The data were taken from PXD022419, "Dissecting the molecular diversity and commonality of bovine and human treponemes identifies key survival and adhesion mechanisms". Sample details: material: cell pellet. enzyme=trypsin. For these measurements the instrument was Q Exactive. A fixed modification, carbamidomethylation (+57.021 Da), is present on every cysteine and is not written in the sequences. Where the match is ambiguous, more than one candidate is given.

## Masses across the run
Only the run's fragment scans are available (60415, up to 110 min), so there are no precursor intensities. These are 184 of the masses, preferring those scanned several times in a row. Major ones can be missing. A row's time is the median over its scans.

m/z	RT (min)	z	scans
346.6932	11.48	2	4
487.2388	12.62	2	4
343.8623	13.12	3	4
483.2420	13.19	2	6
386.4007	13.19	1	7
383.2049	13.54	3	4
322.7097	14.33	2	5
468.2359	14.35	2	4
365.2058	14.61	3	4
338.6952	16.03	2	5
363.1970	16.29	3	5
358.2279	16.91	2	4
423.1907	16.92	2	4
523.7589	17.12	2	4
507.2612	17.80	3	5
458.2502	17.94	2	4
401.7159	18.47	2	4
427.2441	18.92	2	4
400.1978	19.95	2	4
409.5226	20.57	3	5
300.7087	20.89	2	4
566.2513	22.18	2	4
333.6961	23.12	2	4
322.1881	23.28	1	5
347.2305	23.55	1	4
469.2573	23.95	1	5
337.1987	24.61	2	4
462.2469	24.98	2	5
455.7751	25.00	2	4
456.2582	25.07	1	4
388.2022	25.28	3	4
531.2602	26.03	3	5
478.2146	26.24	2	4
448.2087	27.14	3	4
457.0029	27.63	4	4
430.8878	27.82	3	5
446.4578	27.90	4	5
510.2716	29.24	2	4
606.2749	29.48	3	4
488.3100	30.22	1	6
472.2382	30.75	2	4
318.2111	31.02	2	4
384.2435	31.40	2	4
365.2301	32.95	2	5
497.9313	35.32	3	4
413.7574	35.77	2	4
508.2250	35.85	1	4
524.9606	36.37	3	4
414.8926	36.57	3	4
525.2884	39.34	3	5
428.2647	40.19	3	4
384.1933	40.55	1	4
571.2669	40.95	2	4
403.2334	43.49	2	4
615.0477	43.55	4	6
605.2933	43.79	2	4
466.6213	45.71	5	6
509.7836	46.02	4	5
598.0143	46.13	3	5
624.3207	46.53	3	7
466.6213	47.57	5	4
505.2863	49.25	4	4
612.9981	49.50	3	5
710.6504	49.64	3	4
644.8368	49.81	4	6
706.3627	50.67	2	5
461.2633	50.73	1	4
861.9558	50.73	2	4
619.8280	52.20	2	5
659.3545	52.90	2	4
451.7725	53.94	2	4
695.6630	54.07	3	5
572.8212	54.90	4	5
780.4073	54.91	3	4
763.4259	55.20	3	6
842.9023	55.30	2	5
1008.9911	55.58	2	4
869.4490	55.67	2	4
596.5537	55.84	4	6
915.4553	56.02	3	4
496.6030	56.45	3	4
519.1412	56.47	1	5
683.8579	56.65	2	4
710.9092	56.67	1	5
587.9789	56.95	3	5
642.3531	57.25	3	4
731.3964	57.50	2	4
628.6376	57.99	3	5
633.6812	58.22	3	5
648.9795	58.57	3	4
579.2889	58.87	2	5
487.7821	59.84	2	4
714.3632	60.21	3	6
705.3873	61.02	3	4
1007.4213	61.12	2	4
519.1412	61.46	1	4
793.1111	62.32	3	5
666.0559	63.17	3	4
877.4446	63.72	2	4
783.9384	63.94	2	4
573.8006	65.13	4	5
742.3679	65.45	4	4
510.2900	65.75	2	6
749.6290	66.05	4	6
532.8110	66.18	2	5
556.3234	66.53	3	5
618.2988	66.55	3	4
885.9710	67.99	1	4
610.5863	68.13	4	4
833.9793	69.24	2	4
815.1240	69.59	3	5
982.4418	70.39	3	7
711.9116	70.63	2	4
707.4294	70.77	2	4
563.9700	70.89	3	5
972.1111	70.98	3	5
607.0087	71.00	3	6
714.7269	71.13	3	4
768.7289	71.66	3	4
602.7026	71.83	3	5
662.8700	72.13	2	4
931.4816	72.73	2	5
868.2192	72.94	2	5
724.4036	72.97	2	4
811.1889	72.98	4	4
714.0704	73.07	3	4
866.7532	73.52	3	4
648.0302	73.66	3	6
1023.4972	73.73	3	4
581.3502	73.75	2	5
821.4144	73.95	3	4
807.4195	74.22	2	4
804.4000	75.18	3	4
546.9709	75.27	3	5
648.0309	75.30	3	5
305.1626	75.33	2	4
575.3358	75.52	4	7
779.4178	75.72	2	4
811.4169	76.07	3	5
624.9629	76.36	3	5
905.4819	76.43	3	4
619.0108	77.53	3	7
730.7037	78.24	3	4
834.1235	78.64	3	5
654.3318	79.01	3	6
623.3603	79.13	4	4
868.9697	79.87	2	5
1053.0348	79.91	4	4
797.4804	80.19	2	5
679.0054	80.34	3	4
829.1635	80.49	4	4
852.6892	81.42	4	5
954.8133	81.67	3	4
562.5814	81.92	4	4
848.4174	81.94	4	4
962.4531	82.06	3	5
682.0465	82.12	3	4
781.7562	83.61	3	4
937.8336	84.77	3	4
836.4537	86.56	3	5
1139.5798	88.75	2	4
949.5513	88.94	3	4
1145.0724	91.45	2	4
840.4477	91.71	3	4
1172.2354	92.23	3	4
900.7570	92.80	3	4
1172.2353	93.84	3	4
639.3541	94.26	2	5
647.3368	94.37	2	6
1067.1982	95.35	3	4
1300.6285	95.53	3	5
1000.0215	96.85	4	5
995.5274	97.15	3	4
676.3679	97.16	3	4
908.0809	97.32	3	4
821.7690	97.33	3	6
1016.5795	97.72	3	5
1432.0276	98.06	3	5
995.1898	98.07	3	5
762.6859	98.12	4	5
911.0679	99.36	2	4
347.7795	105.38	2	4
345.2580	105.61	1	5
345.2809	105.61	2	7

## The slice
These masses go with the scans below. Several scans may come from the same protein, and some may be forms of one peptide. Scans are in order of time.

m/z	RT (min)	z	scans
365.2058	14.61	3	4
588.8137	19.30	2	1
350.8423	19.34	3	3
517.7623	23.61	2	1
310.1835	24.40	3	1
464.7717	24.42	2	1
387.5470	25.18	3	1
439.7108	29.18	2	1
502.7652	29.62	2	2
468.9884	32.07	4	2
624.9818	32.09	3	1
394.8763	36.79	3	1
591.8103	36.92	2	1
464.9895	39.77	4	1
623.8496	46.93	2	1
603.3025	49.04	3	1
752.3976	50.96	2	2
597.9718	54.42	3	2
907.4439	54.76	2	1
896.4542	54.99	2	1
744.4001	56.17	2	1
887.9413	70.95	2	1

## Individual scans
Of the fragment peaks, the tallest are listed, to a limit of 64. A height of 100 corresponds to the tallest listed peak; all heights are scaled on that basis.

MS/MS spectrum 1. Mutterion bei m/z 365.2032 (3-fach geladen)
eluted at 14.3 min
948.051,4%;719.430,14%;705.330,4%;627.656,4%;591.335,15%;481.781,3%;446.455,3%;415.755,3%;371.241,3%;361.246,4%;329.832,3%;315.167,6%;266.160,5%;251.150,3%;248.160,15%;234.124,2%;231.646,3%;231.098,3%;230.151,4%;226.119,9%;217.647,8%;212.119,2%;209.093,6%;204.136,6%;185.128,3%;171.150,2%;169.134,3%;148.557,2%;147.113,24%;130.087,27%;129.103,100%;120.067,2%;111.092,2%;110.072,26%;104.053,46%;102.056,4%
Best candidate: MDKKTELTK (confidence 0.99)
Interpreted peaks: 102.056 [immonium E], 104.053 [immonium M], 129.103 [y1-H2O], 130.087 [y1-NH3], 147.113 [y1], 230.151 [y2-H2O], 231.098 [internal TE], 248.160 [y2], 361.246 [y3], 415.755 [y7-NH3 2+], 481.781 [y8 2+], 591.335 [y5], 719.430 [y6]

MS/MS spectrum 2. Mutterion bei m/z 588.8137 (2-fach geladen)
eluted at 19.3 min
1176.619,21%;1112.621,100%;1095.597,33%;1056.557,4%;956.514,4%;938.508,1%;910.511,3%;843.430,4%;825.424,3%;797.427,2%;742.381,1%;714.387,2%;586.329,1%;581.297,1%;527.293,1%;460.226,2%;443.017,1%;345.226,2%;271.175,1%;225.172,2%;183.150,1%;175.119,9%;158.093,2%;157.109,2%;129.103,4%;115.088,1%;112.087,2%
Best candidate: RIQEGASM[Oxidation]IR (confidence 0.90)
Interpreted peaks: 112.087 [immonium R-NH3], 157.109 [y1-H2O], 158.093 [y1-NH3], 175.119 [y1], 271.175 [y2-NH3], 527.293 [b4], 586.329 [y6-CH4SO], 714.387 [a7], 742.381 [b7], 825.424 [b8-CH4SO], 843.430 [y8-CH4SO], 938.508 [b9-CH4SO], 956.514 [y9-CH4SO], 1176.619 [precursor]

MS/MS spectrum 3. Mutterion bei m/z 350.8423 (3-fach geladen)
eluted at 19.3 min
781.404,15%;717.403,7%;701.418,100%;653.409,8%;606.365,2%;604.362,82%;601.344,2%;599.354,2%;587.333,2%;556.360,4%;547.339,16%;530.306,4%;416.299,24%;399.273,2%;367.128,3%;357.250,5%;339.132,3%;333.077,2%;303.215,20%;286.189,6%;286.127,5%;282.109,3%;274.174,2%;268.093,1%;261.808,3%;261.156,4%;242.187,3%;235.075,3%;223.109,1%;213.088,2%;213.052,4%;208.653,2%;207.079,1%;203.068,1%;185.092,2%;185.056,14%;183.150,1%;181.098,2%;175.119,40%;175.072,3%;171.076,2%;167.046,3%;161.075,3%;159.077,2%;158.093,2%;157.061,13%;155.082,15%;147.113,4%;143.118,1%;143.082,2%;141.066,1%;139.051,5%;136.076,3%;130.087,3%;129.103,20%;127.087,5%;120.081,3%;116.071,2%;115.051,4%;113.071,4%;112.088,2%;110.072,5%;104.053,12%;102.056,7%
Best candidate: M[Oxidation]SDPGMIKR (confidence 0.99)
Interpreted peaks: 104.053 [immonium M], 112.088 [immonium R-NH3], 127.087 [internal PG-CO], 155.082 [internal PG], 158.093 [y1-NH3], 171.076 [b2-CH4SO], 175.072 [internal SD-CO], 175.119 [y1], 185.056 [internal SD-H2O], 185.092 [internal DP-CO], 203.068 [internal SD], 207.079 [a2], 208.653 [y3 2+], 213.088 [internal DP], 235.075 [b2], 242.187 [internal IK], 274.174 [y4 2+], 286.189 [y2-NH3], 303.215 [y2], 399.273 [y3-NH3], 416.299 [y3], 547.339 [y4], 587.333 [y5-NH3], 604.362 [y5], 701.418 [y6]

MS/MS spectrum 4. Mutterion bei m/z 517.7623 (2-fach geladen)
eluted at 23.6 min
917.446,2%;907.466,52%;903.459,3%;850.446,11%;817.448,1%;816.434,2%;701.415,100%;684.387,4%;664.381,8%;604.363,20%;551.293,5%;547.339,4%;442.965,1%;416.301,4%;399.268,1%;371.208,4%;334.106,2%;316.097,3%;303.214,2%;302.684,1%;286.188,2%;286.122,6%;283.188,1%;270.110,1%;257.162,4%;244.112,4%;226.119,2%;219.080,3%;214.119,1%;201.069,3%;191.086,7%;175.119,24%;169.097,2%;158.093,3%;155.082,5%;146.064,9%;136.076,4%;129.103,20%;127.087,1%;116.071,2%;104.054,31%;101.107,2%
Against scan 3, this peptide measures about 16.00 Da lighter. Recurring here: scan 3's y1, y2, y3, y4, y5 and y6. Shifted by that mass: that scan's b2 to 219.080.
Best candidate: MSDPGMIKR (confidence 0.99)
Interpreted peaks: 101.107 [immonium K], 104.054 [immonium M], 127.087 [internal PG-CO], 155.082 [internal PG], 158.093 [y1-NH3], 175.119 [y1], 191.086 [a2], 201.069 [b2-H2O], 219.080 [b2], 270.110 [internal DPG], 286.122 [internal PGM], 286.188 [y2-NH3], 302.684 [y5 2+], 303.214 [y2], 316.097 [b3-H2O], 334.106 [b3], 399.268 [y3-NH3], 416.301 [y3], 547.339 [y4], 604.363 [y5], 684.387 [y6-NH3], 701.415 [y6], 816.434 [y7]
Another precursor seems to contribute: KGGELYNVR (2+), giving 551.293 [y4], 664.381 [y5], 850.446 [y7], 907.466 [y8]

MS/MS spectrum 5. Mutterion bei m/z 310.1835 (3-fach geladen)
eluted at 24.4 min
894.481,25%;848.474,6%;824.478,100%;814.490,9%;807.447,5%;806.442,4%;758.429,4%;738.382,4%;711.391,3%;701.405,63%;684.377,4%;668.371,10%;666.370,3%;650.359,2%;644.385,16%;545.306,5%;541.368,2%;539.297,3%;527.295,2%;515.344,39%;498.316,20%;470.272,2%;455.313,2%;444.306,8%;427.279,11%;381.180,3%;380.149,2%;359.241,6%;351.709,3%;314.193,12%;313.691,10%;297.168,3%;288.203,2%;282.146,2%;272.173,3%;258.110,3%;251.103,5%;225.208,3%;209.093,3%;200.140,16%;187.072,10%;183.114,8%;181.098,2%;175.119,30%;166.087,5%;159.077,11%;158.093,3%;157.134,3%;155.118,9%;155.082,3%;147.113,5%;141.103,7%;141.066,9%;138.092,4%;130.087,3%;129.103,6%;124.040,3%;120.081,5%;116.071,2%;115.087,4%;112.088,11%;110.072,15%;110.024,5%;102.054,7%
Best candidate: NLGEALRR (confidence 0.99)
Interpreted peaks: 102.054 [immonium E], 112.088 [immonium R-NH3], 158.093 [y1-NH3], 159.077 [internal GE-CO], 175.119 [y1], 187.072 [internal GE], 200.140 [a2], 258.110 [internal GEA], 313.691 [y5-H2O 2+], 314.193 [y2-NH3], 427.279 [y3-NH3], 444.306 [y3], 470.272 [internal EALR], 498.316 [y4-NH3], 515.344 [y4], 644.385 [y5], 684.377 [y6-NH3], 701.405 [y6], 814.490 [y7]

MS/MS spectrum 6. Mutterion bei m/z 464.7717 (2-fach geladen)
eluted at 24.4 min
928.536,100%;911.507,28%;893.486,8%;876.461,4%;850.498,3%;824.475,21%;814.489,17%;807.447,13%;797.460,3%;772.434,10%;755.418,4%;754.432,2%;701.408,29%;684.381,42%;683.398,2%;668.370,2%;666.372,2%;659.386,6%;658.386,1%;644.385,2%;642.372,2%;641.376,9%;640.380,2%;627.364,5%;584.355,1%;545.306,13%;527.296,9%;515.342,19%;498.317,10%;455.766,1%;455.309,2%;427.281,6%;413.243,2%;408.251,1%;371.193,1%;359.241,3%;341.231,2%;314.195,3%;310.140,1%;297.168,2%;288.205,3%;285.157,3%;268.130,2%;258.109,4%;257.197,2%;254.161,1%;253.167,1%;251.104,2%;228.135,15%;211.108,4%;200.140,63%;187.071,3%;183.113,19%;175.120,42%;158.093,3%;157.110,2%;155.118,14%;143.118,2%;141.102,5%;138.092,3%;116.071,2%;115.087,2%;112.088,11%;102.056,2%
The same neutral mass as scan 5, at another charge and at about the same time. Shared peaks include that scan's y1, y4, y5, y6 and y7.
Best candidate: NLGEALRR (confidence 0.99)
Interpreted peaks: 102.056 [immonium E], 112.088 [immonium R-NH3], 157.110 [y1-H2O], 158.093 [y1-NH3], 175.120 [y1], 187.071 [internal GE], 200.140 [a2], 211.108 [b2-NH3], 228.135 [b2], 258.109 [internal GEA], 268.130 [b3-NH3], 285.157 [b3], 314.195 [y2-NH3], 341.231 [internal ALR], 371.193 [internal LGEA], 427.281 [y3-NH3], 455.766 [precursor-H2O 2+], 498.317 [y4-NH3], 515.342 [y4], 627.364 [y5-NH3], 644.385 [y5], 683.398 [y6-H2O], 684.381 [y6-NH3], 701.408 [y6], 754.432 [b7], 797.460 [y7-NH3], 814.489 [y7], 928.536 [precursor]

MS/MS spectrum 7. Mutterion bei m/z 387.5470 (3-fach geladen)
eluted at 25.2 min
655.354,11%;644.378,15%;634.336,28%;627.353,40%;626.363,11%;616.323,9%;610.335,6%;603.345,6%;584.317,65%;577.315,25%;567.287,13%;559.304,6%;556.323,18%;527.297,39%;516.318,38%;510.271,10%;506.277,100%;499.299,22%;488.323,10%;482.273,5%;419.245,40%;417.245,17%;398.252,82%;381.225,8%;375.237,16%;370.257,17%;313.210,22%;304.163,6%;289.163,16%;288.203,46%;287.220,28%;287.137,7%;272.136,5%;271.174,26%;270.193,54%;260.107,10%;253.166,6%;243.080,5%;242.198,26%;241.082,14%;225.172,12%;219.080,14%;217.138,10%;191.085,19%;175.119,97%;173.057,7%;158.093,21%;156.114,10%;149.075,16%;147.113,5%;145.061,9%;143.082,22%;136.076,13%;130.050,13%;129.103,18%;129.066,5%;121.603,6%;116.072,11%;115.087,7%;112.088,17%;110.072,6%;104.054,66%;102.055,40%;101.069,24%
Best candidate: RIQEGASMIR (confidence 0.99)
Interpreted peaks: 102.055 [immonium E], 104.054 [immonium M], 112.088 [immonium R-NH3], 129.066 [internal GA], 158.093 [y1-NH3], 175.119 [y1], 191.085 [internal SM-CO], 219.080 [internal SM], 242.198 [a2], 253.166 [b2-NH3], 270.193 [b2], 271.174 [y2-NH3], 288.203 [y2], 289.163 [y5 2+], 370.257 [a3], 381.225 [b3-NH3], 398.252 [b3], 419.245 [y3], 499.299 [a4], 506.277 [y4], 510.271 [b4-NH3], 527.297 [b4], 556.323 [a5], 559.304 [y5-H2O], 567.287 [b5-NH3], 577.315 [y5], 584.317 [b5], 616.323 [y6-H2O], 634.336 [y6], 655.354 [b6]

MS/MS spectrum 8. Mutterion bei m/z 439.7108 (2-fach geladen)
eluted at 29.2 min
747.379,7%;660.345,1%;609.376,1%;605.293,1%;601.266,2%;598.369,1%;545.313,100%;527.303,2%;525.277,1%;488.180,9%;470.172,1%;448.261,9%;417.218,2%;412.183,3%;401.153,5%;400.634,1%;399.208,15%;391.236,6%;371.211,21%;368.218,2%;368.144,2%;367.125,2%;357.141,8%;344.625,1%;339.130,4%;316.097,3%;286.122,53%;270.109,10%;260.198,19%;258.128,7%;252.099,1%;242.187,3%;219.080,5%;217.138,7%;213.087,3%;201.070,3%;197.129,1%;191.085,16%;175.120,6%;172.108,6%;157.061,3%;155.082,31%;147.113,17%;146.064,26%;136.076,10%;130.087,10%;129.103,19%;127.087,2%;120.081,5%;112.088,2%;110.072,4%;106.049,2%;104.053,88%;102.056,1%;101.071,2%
Relative to scan 4, this peptide measures about 156.10 Da lighter. The peaks in common include that scan's b2. Moved by the same mass: scan 4's y2 to 147.113 (y1 here), y3 to 260.198 (y2 here), y4 to 391.236 (y3 here), y5 to 448.261 (y4 here), y6 to 545.313 (y5 here).
Best candidate: MSDPGMIK (confidence 0.99)
Interpreted peaks: 104.053 [immonium M], 127.087 [internal PG-CO], 129.103 [y1-H2O], 130.087 [y1-NH3], 147.113 [y1], 155.082 [internal PG], 191.085 [a2], 201.070 [b2-H2O], 213.087 [internal DP], 219.080 [b2], 242.187 [y2-H2O], 260.198 [y2], 270.109 [internal DPG], 286.122 [internal PGM], 316.097 [b3-H2O], 357.141 [internal SDPG], 391.236 [y3], 399.208 [internal PGMI], 401.153 [internal DPGM], 448.261 [y4], 470.172 [b5-H2O], 488.180 [b5], 545.313 [y5], 660.345 [y6], 747.379 [y7]

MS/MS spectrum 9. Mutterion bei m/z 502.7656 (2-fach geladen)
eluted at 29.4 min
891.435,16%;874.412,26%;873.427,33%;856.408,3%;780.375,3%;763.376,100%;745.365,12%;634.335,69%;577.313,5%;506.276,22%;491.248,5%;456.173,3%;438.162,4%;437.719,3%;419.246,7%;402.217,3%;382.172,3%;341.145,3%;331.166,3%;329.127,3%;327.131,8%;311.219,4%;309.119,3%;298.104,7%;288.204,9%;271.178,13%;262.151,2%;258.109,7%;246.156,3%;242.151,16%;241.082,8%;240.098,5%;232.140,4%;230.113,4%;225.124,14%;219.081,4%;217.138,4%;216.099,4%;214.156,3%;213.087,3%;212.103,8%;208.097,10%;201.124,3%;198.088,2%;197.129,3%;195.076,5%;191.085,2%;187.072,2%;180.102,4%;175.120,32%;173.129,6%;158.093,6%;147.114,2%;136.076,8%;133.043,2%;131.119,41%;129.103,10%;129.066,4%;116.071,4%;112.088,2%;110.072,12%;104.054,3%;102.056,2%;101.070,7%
Against scan 7, the neutral mass is about 156.10 Da lighter. Shared peaks include that scan's y1, y2, y3, y4, y5 and y6. Moved by the same mass: that scan's b3 to 242.151 (b2 here).
Best candidate: IQEGASMIR (confidence 0.99)
Interpreted peaks: 101.070 [immonium Q], 102.056 [immonium E], 104.054 [immonium M], 112.088 [immonium R-NH3], 129.066 [internal GA], 158.093 [y1-NH3], 175.120 [y1], 187.072 [internal EG], 191.085 [internal SM-CO], 198.088 [internal GAS-H2O], 214.156 [a2], 216.099 [internal GAS], 219.081 [internal SM], 225.124 [b2-NH3], 230.113 [internal QE-CO], 240.098 [internal QE-H2O], 242.151 [b2], 258.109 [internal QE], 271.178 [y2-NH3], 288.204 [y2], 402.217 [y3-NH3], 419.246 [y3], 506.276 [y4], 577.313 [y5], 634.335 [y6], 745.365 [y7-H2O], 763.376 [y7], 873.427 [y8-H2O], 874.412 [y8-NH3], 891.435 [y8]

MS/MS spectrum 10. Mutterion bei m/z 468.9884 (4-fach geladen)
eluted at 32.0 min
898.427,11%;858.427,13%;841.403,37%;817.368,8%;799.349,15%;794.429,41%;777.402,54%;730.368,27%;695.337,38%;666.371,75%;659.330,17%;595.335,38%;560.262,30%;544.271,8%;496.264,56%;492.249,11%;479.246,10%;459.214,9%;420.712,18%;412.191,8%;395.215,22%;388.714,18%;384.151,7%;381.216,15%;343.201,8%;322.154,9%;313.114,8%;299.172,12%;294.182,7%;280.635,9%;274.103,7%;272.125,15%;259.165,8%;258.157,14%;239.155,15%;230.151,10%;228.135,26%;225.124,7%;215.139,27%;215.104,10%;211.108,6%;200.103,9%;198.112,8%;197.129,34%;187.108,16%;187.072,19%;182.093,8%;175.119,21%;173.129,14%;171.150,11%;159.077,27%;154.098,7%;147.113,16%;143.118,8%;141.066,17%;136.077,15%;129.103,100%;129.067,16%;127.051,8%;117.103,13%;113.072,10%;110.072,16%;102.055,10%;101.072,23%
Best candidate: TKGEAGTGDVVQAVTHM[Oxidation]R (confidence 0.99)
Interpreted peaks: 101.072 [immonium Q], 102.055 [immonium E], 110.072 [immonium H], 175.119 [y1], 230.151 [b2], 258.157 [y2-CH4SO], 272.125 [y4-NH3 2+], 274.103 [internal TGD], 280.635 [y4 2+], 299.172 [internal VQA], 322.154 [y2], 395.215 [y3-CH4SO], 420.712 [y7-H2O 2+], 459.214 [y3], 479.246 [y8 2+], 496.264 [y4-CH4SO], 544.271 [b6], 560.262 [y4], 595.335 [y5-CH4SO], 659.330 [y5], 666.371 [y6-CH4SO], 730.368 [y6], 794.429 [y7-CH4SO], 817.368 [b9], 841.403 [y7-NH3], 858.427 [y7], 898.427 [b10-H2O]

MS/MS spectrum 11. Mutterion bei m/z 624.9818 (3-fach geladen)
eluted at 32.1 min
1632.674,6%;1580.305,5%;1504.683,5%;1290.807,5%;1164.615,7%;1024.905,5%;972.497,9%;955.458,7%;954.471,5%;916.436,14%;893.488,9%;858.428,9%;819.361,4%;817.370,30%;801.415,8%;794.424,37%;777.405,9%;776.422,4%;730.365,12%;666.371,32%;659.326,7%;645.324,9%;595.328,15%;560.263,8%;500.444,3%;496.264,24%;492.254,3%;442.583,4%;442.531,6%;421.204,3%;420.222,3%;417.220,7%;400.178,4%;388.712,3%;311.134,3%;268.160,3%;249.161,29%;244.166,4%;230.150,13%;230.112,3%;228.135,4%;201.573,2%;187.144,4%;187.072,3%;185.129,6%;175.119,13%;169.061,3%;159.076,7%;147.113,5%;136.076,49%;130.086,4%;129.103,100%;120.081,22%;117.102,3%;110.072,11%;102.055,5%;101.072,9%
Same neutral mass as scan 10, at another charge and at about the same time. Recurring here: that scan's b2, b9, y1, y4, y5, y6 and y7.
Best candidate: TKGEAGTGDVVQAVTHM[Oxidation]R (confidence 0.99)
Interpreted peaks: 101.072 [immonium Q], 102.055 [immonium E], 110.072 [immonium H], 175.119 [y1], 230.112 [y3 2+], 230.150 [b2], 400.178 [b9-H2O 2+], 421.204 [y7-NH3 2+], 496.264 [y4-CH4SO], 560.263 [y4], 595.328 [y5-CH4SO], 645.324 [b7], 659.326 [y5], 666.371 [y6-CH4SO], 730.365 [y6], 794.424 [y7-CH4SO], 817.370 [b9], 858.428 [y7], 916.436 [b10], 1164.615 [y11-CH4SO]

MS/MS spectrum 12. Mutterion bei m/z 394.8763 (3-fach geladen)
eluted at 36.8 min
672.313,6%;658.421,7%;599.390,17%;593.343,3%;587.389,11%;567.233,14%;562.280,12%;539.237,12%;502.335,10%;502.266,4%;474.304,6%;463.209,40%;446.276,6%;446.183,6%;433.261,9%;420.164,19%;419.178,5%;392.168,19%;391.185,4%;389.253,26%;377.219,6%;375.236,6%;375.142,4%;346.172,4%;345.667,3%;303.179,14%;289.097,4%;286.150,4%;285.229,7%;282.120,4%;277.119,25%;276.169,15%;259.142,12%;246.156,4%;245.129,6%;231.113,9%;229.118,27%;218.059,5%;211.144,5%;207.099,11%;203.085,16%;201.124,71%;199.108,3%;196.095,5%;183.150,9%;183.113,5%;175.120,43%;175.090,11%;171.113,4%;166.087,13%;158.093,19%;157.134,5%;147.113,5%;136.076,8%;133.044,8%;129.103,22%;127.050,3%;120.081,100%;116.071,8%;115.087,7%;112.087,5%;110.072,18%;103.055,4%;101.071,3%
Best candidate: FKTPFVCGAR (confidence 0.99)
Interpreted peaks: 112.087 [immonium R-NH3], 120.081 [immonium F], 133.044 [immonium C(cam)], 158.093 [y1-NH3], 175.120 [y1], 246.156 [y2], 259.142 [b2-NH3], 276.169 [b2], 286.150 [y3-NH3], 289.097 [internal CGA], 303.179 [y3], 377.219 [b3], 446.183 [y4-NH3], 463.209 [y4], 562.280 [y5]

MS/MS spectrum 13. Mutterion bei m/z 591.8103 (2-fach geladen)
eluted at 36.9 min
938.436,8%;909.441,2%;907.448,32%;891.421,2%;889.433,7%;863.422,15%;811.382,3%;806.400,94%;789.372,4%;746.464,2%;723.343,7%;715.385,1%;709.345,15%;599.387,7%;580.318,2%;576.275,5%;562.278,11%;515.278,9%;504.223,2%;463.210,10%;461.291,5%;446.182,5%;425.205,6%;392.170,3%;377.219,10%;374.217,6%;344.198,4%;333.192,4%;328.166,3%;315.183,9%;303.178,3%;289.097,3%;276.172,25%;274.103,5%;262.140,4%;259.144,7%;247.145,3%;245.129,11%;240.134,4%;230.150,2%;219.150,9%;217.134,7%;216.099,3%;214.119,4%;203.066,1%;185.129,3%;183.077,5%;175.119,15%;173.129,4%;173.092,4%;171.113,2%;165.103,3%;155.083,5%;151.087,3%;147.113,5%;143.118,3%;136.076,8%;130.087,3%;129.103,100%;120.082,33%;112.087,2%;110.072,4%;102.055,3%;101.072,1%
The same neutral mass as scan 12, in a different charge state and at about the same time. Shared peaks include scan 12's b2, b3, y1, y3, y4 and y5.
Best candidate: FKTPFVCGAR (confidence 0.99)
Interpreted peaks: 112.087 [immonium R-NH3], 120.082 [immonium F], 175.119 [y1], 217.134 [internal PF-CO], 230.150 [internal KT], 245.129 [internal PF], 259.144 [b2-NH3], 276.172 [b2], 289.097 [internal CGA], 303.178 [y3], 344.198 [internal PFV], 377.219 [b3], 446.182 [y4-NH3], 463.210 [y4], 562.278 [y5], 709.345 [y6], 789.372 [y7-NH3], 806.400 [y7], 863.422 [b7-NH3], 889.433 [y8-H2O], 907.448 [y8]
Another precursor seems to contribute: VFSQFSDGAAR (2+), giving 247.145 [b2], 374.217 [y4], 576.275 [y6], 723.343 [y7], 938.436 [y9]

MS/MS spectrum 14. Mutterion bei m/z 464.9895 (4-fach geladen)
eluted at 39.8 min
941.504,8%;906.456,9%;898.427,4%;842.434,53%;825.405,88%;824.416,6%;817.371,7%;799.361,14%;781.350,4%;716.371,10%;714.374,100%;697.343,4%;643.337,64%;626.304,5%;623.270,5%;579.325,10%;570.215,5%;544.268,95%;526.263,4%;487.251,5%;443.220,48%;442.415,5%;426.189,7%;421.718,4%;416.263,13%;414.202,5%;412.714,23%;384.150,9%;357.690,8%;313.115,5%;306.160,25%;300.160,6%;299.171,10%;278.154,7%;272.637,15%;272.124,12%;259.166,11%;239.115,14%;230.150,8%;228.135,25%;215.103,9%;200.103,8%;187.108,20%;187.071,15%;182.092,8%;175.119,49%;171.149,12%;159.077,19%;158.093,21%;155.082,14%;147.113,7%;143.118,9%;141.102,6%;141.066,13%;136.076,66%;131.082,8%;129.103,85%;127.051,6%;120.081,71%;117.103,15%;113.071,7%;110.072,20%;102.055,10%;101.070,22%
Compared with scan 11, the neutral mass is about 15.99 Da lighter. Shared peaks include scan 11's b2, b9 and y1. Moved by the same mass: that scan's y5 to 643.337, y6 to 714.374, y7 to 842.434.
Best candidate: TKGEAGTGDVVQAVTHMR (confidence 0.99)
Interpreted peaks: 101.070 [immonium Q], 102.055 [immonium E], 110.072 [immonium H], 131.082 [internal GT-CO], 141.066 [internal GT-H2O], 158.093 [y1-NH3], 159.077 [internal GT], 175.119 [y1], 182.092 [y4 3+], 187.071 [internal GE], 187.108 [internal DV-CO], 200.103 [internal QA], 215.103 [internal DV], 228.135 [internal VQ], 230.150 [b2], 239.115 [internal TH], 272.124 [internal GDV], 272.637 [b6 2+], 299.171 [internal VQA], 306.160 [y2], 357.690 [y6 2+], 412.714 [y7-H2O 2+], 421.718 [y7 2+], 426.189 [y3-NH3], 443.220 [y3], 487.251 [b5], 526.263 [b6-H2O], 544.268 [b6], 626.304 [y5-NH3], 643.337 [y5], 697.343 [y6-NH3], 714.374 [y6], 799.361 [b9-H2O], 817.371 [b9], 824.416 [y7-H2O], 825.405 [y7-NH3], 842.434 [y7], 898.427 [b10-H2O], 941.504 [y8]

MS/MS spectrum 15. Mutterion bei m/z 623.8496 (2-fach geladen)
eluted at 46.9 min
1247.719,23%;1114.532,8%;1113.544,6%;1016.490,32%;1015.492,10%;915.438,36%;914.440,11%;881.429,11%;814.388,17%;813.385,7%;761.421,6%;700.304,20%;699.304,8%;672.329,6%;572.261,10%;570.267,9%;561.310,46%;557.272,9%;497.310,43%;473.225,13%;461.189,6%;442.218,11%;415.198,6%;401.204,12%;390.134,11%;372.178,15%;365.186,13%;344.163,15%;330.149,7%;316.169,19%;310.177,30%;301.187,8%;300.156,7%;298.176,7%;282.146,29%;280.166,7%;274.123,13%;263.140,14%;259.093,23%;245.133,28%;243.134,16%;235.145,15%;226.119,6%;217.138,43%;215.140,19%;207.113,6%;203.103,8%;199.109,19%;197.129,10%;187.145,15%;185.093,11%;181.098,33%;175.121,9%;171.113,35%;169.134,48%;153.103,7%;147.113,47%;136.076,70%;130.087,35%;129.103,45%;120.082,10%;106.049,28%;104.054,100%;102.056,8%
Best candidate: IMAAVSIPVM[Oxidation]AK (confidence 0.99)
Interpreted peaks: 104.054 [immonium M], 129.103 [y1-H2O], 130.087 [y1-NH3], 147.113 [y1], 217.138 [a2], 245.133 [b2], 274.123 [internal MAA], 280.166 [internal SIP-H2O], 298.176 [internal SIP], 301.187 [y3-CH4SO], 316.169 [b3], 344.163 [internal PVM[Oxidation]], 365.186 [y3], 497.310 [y5-CH4SO], 561.310 [y5], 761.421 [y7]

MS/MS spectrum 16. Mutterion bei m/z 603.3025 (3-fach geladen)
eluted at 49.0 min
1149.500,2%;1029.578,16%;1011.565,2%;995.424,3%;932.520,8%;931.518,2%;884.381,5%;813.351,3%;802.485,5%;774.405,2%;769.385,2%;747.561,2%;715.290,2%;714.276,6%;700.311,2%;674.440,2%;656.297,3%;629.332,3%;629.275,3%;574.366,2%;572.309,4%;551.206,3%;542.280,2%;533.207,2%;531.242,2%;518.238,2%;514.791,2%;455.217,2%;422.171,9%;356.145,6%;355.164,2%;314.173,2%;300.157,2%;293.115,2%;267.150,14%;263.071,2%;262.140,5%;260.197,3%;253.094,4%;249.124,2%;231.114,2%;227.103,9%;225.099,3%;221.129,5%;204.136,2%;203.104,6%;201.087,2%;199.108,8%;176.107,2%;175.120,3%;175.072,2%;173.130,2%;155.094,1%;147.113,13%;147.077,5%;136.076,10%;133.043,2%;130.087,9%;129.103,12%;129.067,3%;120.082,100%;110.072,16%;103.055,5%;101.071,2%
Best candidate: QFAGGVIM[Oxidation]DVTTPEQAK (confidence 0.60) or something unlisted (confidence 0.40)
Interpreted peaks: 101.071 [a1], 120.082 [immonium F], 129.103 [y1-H2O], 130.087 [y1-NH3], 147.113 [y1], 300.157 [internal TTP], 355.164 [internal PEQ], 542.280 [b6-H2O], 572.309 [y5], 774.405 [y7]

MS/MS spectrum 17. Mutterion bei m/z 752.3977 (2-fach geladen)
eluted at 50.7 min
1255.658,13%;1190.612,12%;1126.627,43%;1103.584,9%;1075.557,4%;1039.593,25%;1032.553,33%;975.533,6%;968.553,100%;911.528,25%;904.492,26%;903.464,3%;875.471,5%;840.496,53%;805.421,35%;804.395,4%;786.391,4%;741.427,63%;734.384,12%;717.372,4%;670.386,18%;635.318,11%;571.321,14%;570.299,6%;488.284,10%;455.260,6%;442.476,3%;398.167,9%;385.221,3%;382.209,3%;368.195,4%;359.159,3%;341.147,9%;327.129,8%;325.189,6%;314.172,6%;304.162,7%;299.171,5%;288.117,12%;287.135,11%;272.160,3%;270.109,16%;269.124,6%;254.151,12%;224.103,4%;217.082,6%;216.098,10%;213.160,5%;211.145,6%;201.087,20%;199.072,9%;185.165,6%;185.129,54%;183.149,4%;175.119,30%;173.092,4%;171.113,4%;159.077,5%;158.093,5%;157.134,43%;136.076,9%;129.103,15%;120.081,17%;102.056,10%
Best candidate: IAESAGAVAVM[Oxidation]ALER (confidence 0.99)
Interpreted peaks: 102.056 [immonium E], 157.134 [a2], 158.093 [y1-NH3], 175.119 [y1], 185.129 [b2], 216.098 [internal SAG], 270.109 [internal AES-H2O], 287.135 [y2-NH3], 288.117 [internal AES], 299.171 [internal AGAV], 304.162 [y2], 314.172 [b3], 359.159 [internal AESA], 488.284 [y4], 571.321 [y5-CH4SO], 635.318 [y5], 670.386 [y6-CH4SO], 734.384 [y6], 741.427 [y7-CH4SO], 805.421 [y7], 840.496 [y8-CH4SO], 904.492 [y8], 911.528 [y9-CH4SO], 968.553 [y10-CH4SO], 975.533 [y9], 1032.553 [y10], 1039.593 [y11-CH4SO], 1103.584 [y11], 1126.627 [y12-CH4SO], 1190.612 [y12]

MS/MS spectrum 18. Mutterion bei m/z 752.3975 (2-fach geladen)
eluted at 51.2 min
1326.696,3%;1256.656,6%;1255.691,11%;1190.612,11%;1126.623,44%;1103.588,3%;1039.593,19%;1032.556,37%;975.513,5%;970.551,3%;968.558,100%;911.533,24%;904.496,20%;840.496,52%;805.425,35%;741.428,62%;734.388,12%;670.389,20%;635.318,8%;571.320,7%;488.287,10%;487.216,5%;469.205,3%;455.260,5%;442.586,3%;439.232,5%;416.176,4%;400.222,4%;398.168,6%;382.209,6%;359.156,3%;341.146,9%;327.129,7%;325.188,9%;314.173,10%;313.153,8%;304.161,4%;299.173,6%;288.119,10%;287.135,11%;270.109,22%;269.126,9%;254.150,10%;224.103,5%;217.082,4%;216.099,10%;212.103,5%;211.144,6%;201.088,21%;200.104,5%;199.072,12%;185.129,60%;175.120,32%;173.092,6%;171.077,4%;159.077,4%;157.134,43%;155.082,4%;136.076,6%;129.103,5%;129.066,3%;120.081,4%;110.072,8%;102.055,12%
Same precursor as scan 17 and at about the same time. Shared peaks include that scan's y4, y5, y6, y7, y8, y10, y11 and y12.
Best candidate: IAESAGAVAVM[Oxidation]ALER (confidence 0.99)
Interpreted peaks: 102.055 [immonium E], 157.134 [a2], 175.120 [y1], 185.129 [b2], 200.104 [internal AGA], 216.099 [internal SAG], 270.109 [internal AES-H2O], 287.135 [y2-NH3], 288.119 [internal AES], 299.173 [internal AGAV], 304.161 [y2], 314.173 [b3], 359.156 [internal AESA], 400.222 [y3-NH3], 488.287 [y4], 571.320 [y5-CH4SO], 635.318 [y5], 670.389 [y6-CH4SO], 734.388 [y6], 741.428 [y7-CH4SO], 805.425 [y7], 840.496 [y8-CH4SO], 904.496 [y8], 911.533 [y9-CH4SO], 968.558 [y10-CH4SO], 1032.556 [y10], 1039.593 [y11-CH4SO], 1103.588 [y11], 1126.623 [y12-CH4SO], 1190.612 [y12], 1326.696 [y14-CH4SO]

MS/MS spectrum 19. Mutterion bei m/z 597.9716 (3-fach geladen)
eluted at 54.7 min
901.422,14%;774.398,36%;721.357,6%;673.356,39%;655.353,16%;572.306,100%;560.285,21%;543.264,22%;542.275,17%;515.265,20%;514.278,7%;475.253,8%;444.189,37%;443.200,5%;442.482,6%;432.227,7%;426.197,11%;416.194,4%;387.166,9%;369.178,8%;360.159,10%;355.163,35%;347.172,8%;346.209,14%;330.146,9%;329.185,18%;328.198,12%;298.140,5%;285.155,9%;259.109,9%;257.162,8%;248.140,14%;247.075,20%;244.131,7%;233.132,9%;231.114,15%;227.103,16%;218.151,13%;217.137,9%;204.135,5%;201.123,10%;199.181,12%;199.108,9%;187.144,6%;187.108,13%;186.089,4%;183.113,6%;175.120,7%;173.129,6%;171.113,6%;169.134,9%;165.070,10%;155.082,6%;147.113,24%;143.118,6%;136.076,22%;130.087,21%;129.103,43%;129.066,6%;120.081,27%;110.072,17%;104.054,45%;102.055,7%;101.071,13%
Best candidate: QFAGGVIMDVTTPEQAK (confidence 0.99)
Interpreted peaks: 101.071 [a1], 102.055 [immonium E], 104.054 [immonium M], 120.081 [immonium F], 129.066 [internal AG], 129.103 [y1-H2O], 130.087 [y1-NH3], 147.113 [y1], 171.113 [internal TP-CO], 186.089 [internal AGG], 199.108 [internal TP], 201.123 [y2-NH3], 218.151 [y2], 227.103 [internal PE], 247.075 [internal MD], 248.140 [a2], 259.109 [b2-NH3], 285.155 [internal AGGV], 328.198 [y3-H2O], 329.185 [y3-NH3], 330.146 [b3-NH3], 346.209 [y3], 347.172 [b3], 355.163 [internal PEQ], 360.159 [internal IMD], 387.166 [b4-NH3], 426.197 [internal PEQA], 443.200 [b5-H2O], 444.189 [b5-NH3], 475.253 [y4], 542.275 [b6-H2O], 560.285 [b6], 572.306 [y5], 655.353 [b7-H2O], 774.398 [y7], 901.422 [b9-H2O]

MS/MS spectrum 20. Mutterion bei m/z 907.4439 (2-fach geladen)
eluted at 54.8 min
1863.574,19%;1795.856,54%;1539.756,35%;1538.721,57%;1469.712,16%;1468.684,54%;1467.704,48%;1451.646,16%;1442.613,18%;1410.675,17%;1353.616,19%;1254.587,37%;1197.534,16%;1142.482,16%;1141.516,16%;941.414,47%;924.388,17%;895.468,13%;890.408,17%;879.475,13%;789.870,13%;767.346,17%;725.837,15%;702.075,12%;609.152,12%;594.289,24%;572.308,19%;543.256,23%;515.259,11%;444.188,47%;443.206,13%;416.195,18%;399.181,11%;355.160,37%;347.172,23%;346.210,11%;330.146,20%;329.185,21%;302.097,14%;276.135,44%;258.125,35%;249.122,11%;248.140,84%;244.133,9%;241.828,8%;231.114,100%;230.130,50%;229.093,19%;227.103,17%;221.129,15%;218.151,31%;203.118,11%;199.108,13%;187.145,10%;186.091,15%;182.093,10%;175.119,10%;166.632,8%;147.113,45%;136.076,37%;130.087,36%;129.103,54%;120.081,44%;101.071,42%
Against scan 19, this peptide measures about 21.98 Da heavier. Recurring here: that scan's b3, y1, y2, y3 and y5.
Best candidate: QFAGGVIMDVTTPEQAK and a sodium ion in place of a proton (+21.982 Da), position not fixed by the fragments (confidence 0.90)
Interpreted peaks: 101.071 [a1], 120.081 [immonium F], 129.103 [y1-H2O], 130.087 [y1-NH3], 147.113 [y1], 199.108 [internal TP], 218.151 [y2], 227.103 [internal PE], 248.140 [a2], 258.125 [b2-H2O], 276.135 [b2], 329.185 [y3-NH3], 330.146 [b3-NH3], 346.210 [y3], 347.172 [b3], 355.160 [internal PEQ], 443.206 [b5-H2O], 444.188 [b5-NH3], 543.256 [b6-NH3], 572.308 [y5], 725.837 [y14-NH3 2+], 924.388 [b9-NH3], 941.414 [b9], 1141.516 [b11], 1254.587 [y11], 1410.675 [y13], 1451.646 [b14-NH3], 1467.704 [y14], 1468.684 [b14], 1538.721 [y15]

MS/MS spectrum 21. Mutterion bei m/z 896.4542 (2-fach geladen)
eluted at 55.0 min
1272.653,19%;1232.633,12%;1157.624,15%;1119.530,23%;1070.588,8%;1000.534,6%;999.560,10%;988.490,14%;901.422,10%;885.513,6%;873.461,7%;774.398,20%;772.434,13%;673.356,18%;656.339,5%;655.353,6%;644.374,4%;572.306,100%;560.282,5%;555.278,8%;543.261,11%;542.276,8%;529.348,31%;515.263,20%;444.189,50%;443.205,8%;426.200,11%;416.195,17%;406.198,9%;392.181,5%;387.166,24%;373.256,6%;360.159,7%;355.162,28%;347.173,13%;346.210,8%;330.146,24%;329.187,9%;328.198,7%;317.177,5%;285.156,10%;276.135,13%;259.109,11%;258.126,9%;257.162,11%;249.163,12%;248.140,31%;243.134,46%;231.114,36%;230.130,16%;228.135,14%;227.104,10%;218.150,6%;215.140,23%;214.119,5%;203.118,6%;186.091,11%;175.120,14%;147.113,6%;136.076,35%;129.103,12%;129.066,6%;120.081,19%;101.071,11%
Same neutral mass as scan 19, in a different charge state and at about the same time. Recurring here: that scan's b3, b6, y1, y2, y3, y5 and y7.
Best candidate: QFAGGVIMDVTTPEQAK (confidence 0.99)
Interpreted peaks: 101.071 [a1], 120.081 [immonium F], 129.066 [internal AG], 129.103 [y1-H2O], 147.113 [y1], 214.119 [internal GGV], 218.150 [y2], 227.104 [internal PE], 248.140 [a2], 258.126 [b2-H2O], 259.109 [b2-NH3], 276.135 [b2], 285.156 [internal AGGV], 328.198 [y3-H2O], 329.187 [y3-NH3], 330.146 [b3-NH3], 346.210 [y3], 347.173 [b3], 355.162 [internal PEQ], 360.159 [internal IMD], 387.166 [b4-NH3], 426.200 [internal PEQA], 443.205 [b5-H2O], 444.189 [b5-NH3], 542.276 [b6-H2O], 543.261 [b6-NH3], 555.278 [y5-NH3], 560.282 [b6], 572.306 [y5], 655.353 [b7-H2O], 656.339 [b7-NH3], 673.356 [b7], 774.398 [y7], 873.461 [y8], 901.422 [b9-H2O], 988.490 [y9], 1119.530 [b11], 1232.633 [y11]

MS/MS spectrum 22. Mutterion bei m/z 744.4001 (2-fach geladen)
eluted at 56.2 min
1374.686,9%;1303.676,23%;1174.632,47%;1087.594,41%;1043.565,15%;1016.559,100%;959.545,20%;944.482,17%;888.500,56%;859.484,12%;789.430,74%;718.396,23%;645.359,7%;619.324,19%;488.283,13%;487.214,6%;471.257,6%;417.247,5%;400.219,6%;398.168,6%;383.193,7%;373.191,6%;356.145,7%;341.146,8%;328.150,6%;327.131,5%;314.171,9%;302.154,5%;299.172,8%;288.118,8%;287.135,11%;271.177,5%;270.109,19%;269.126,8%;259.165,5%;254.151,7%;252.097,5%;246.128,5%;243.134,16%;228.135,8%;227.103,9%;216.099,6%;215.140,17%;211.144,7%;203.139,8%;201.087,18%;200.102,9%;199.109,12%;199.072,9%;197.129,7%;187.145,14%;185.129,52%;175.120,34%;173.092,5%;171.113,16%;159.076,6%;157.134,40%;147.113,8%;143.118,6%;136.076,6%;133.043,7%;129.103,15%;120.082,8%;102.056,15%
Compared with scan 18, this peptide measures about 15.99 Da lighter. Shared peaks include that scan's b2, b3, y1 and y4. Shifted by that mass: scan 18's y5 to 619.324, y6 to 718.396, y7 to 789.430, y8 to 888.500, y10 to 1016.559.
Best candidate: IAESAGAVAVMALER (confidence 0.99)
Interpreted peaks: 102.056 [immonium E], 143.118 [internal AV-CO], 157.134 [a2], 159.076 [internal SA], 171.113 [internal AV], 173.092 [internal AE-CO], 175.120 [y1], 185.129 [b2], 200.102 [internal AGA], 201.087 [internal AE], 215.140 [internal LE-CO], 216.099 [internal SAG], 228.135 [internal GAV], 243.134 [internal LE], 270.109 [internal AES-H2O], 287.135 [y2-NH3], 288.118 [internal AES], 299.172 [internal AGAV], 302.154 [internal AVM], 314.171 [b3], 373.191 [internal AVMA], 383.193 [b4-H2O], 400.219 [y3-NH3], 417.247 [y3], 471.257 [y4-NH3], 488.283 [y4], 619.324 [y5], 718.396 [y6], 789.430 [y7], 888.500 [y8], 959.545 [y9], 1016.559 [y10], 1087.594 [y11], 1174.632 [y12], 1303.676 [y13]

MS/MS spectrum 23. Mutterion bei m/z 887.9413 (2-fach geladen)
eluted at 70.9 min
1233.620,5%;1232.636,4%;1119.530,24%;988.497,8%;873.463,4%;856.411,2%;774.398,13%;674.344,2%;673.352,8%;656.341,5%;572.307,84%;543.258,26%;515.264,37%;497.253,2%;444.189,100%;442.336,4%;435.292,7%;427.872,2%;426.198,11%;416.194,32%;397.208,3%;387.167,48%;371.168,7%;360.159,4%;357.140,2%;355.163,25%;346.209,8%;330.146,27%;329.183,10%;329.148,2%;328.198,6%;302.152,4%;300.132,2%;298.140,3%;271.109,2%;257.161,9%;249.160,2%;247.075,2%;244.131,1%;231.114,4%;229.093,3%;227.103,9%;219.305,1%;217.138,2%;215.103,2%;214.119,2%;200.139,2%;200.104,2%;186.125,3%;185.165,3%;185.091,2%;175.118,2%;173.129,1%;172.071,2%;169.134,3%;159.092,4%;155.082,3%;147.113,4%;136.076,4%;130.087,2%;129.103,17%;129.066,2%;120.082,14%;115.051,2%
Against scan 19, the neutral mass is about 17.02 Da lighter. The peaks in common include that scan's y1, y3, y5 and y7. Shifted by that mass: that scan's b3 to 330.146, b6 to 543.258.
Best candidate: [Gln->pyro-Glu]-QFAGGVIMDVTTPEQAK (confidence 0.99)
Interpreted peaks: 115.051 [internal GG], 120.082 [immonium F], 129.066 [internal AG], 129.103 [y1-H2O], 130.087 [y1-NH3], 147.113 [y1], 200.104 [internal QA], 200.139 [y2-H2O], 214.119 [internal GGV], 215.103 [internal DV], 227.103 [internal PE], 231.114 [a2], 247.075 [internal MD], 302.152 [a3], 328.198 [y3-H2O], 329.148 [internal EQA], 329.183 [y3-NH3], 330.146 [b3], 346.209 [y3], 355.163 [internal PEQ], 360.159 [internal IMD], 387.167 [b4], 416.194 [a5], 426.198 [internal PEQA], 444.189 [b5], 515.264 [a6], 543.258 [b6], 572.307 [y5], 656.341 [b7], 673.352 [y6], 774.398 [y7], 873.463 [y8], 988.497 [y9], 1119.530 [y10], 1232.636 [y11]

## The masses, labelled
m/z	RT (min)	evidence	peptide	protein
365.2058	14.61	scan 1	MDKKTELTK	pdxS
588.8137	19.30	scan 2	RIQEGASM[Oxidation]IR	pdxS
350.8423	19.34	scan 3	M[Oxidation]SDPGMIKR	pdxS
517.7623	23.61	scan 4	MSDPGMIKR	pdxS
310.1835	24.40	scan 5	NLGEALRR	pdxS
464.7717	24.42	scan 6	NLGEALRR	pdxS
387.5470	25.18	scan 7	RIQEGASMIR	pdxS
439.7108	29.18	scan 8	MSDPGMIK	pdxS
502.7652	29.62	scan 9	IQEGASMIR	pdxS
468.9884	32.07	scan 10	TKGEAGTGDVVQAVTHM[Oxidation]R	pdxS
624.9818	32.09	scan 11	TKGEAGTGDVVQAVTHM[Oxidation]R	pdxS
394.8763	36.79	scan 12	FKTPFVCGAR	pdxS
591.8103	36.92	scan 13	FKTPFVCGAR	pdxS
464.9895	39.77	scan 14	TKGEAGTGDVVQAVTHMR	pdxS
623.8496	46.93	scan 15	IMAAVSIPVM[Oxidation]AK	pdxS
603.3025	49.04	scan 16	QFAGGVIM[Oxidation]DVTTPEQAK (uncertain)	pdxS, if the peptide is right
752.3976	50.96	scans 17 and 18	IAESAGAVAVM[Oxidation]ALER	pdxS
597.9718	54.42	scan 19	QFAGGVIMDVTTPEQAK	pdxS
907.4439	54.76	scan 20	QFAGGVIMDVTTPEQAK and a sodium ion in place of a proton (+21.982 Da), position not fixed by the fragments	pdxS
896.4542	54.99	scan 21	QFAGGVIMDVTTPEQAK	pdxS
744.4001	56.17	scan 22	IAESAGAVAVMALER	pdxS
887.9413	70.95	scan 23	[Gln->pyro-Glu]-QFAGGVIMDVTTPEQAK	pdxS

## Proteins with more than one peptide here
- Scans 1, 2, 3, 4, 5, 6, 7, 8, 9, 10, 11, 12, 13, 14, 15, 17, 18, 19, 20, 21, 22 and 23: 11 peptides of Pyridoxal 5'-phosphate synthase subunit PdxS (pdxS, A0A0B7GZH6, Treponema phagedenis). These scans cover residues 1-41, 55-75 and 115-159 of its 286 residues. Scan 16 may belong here too.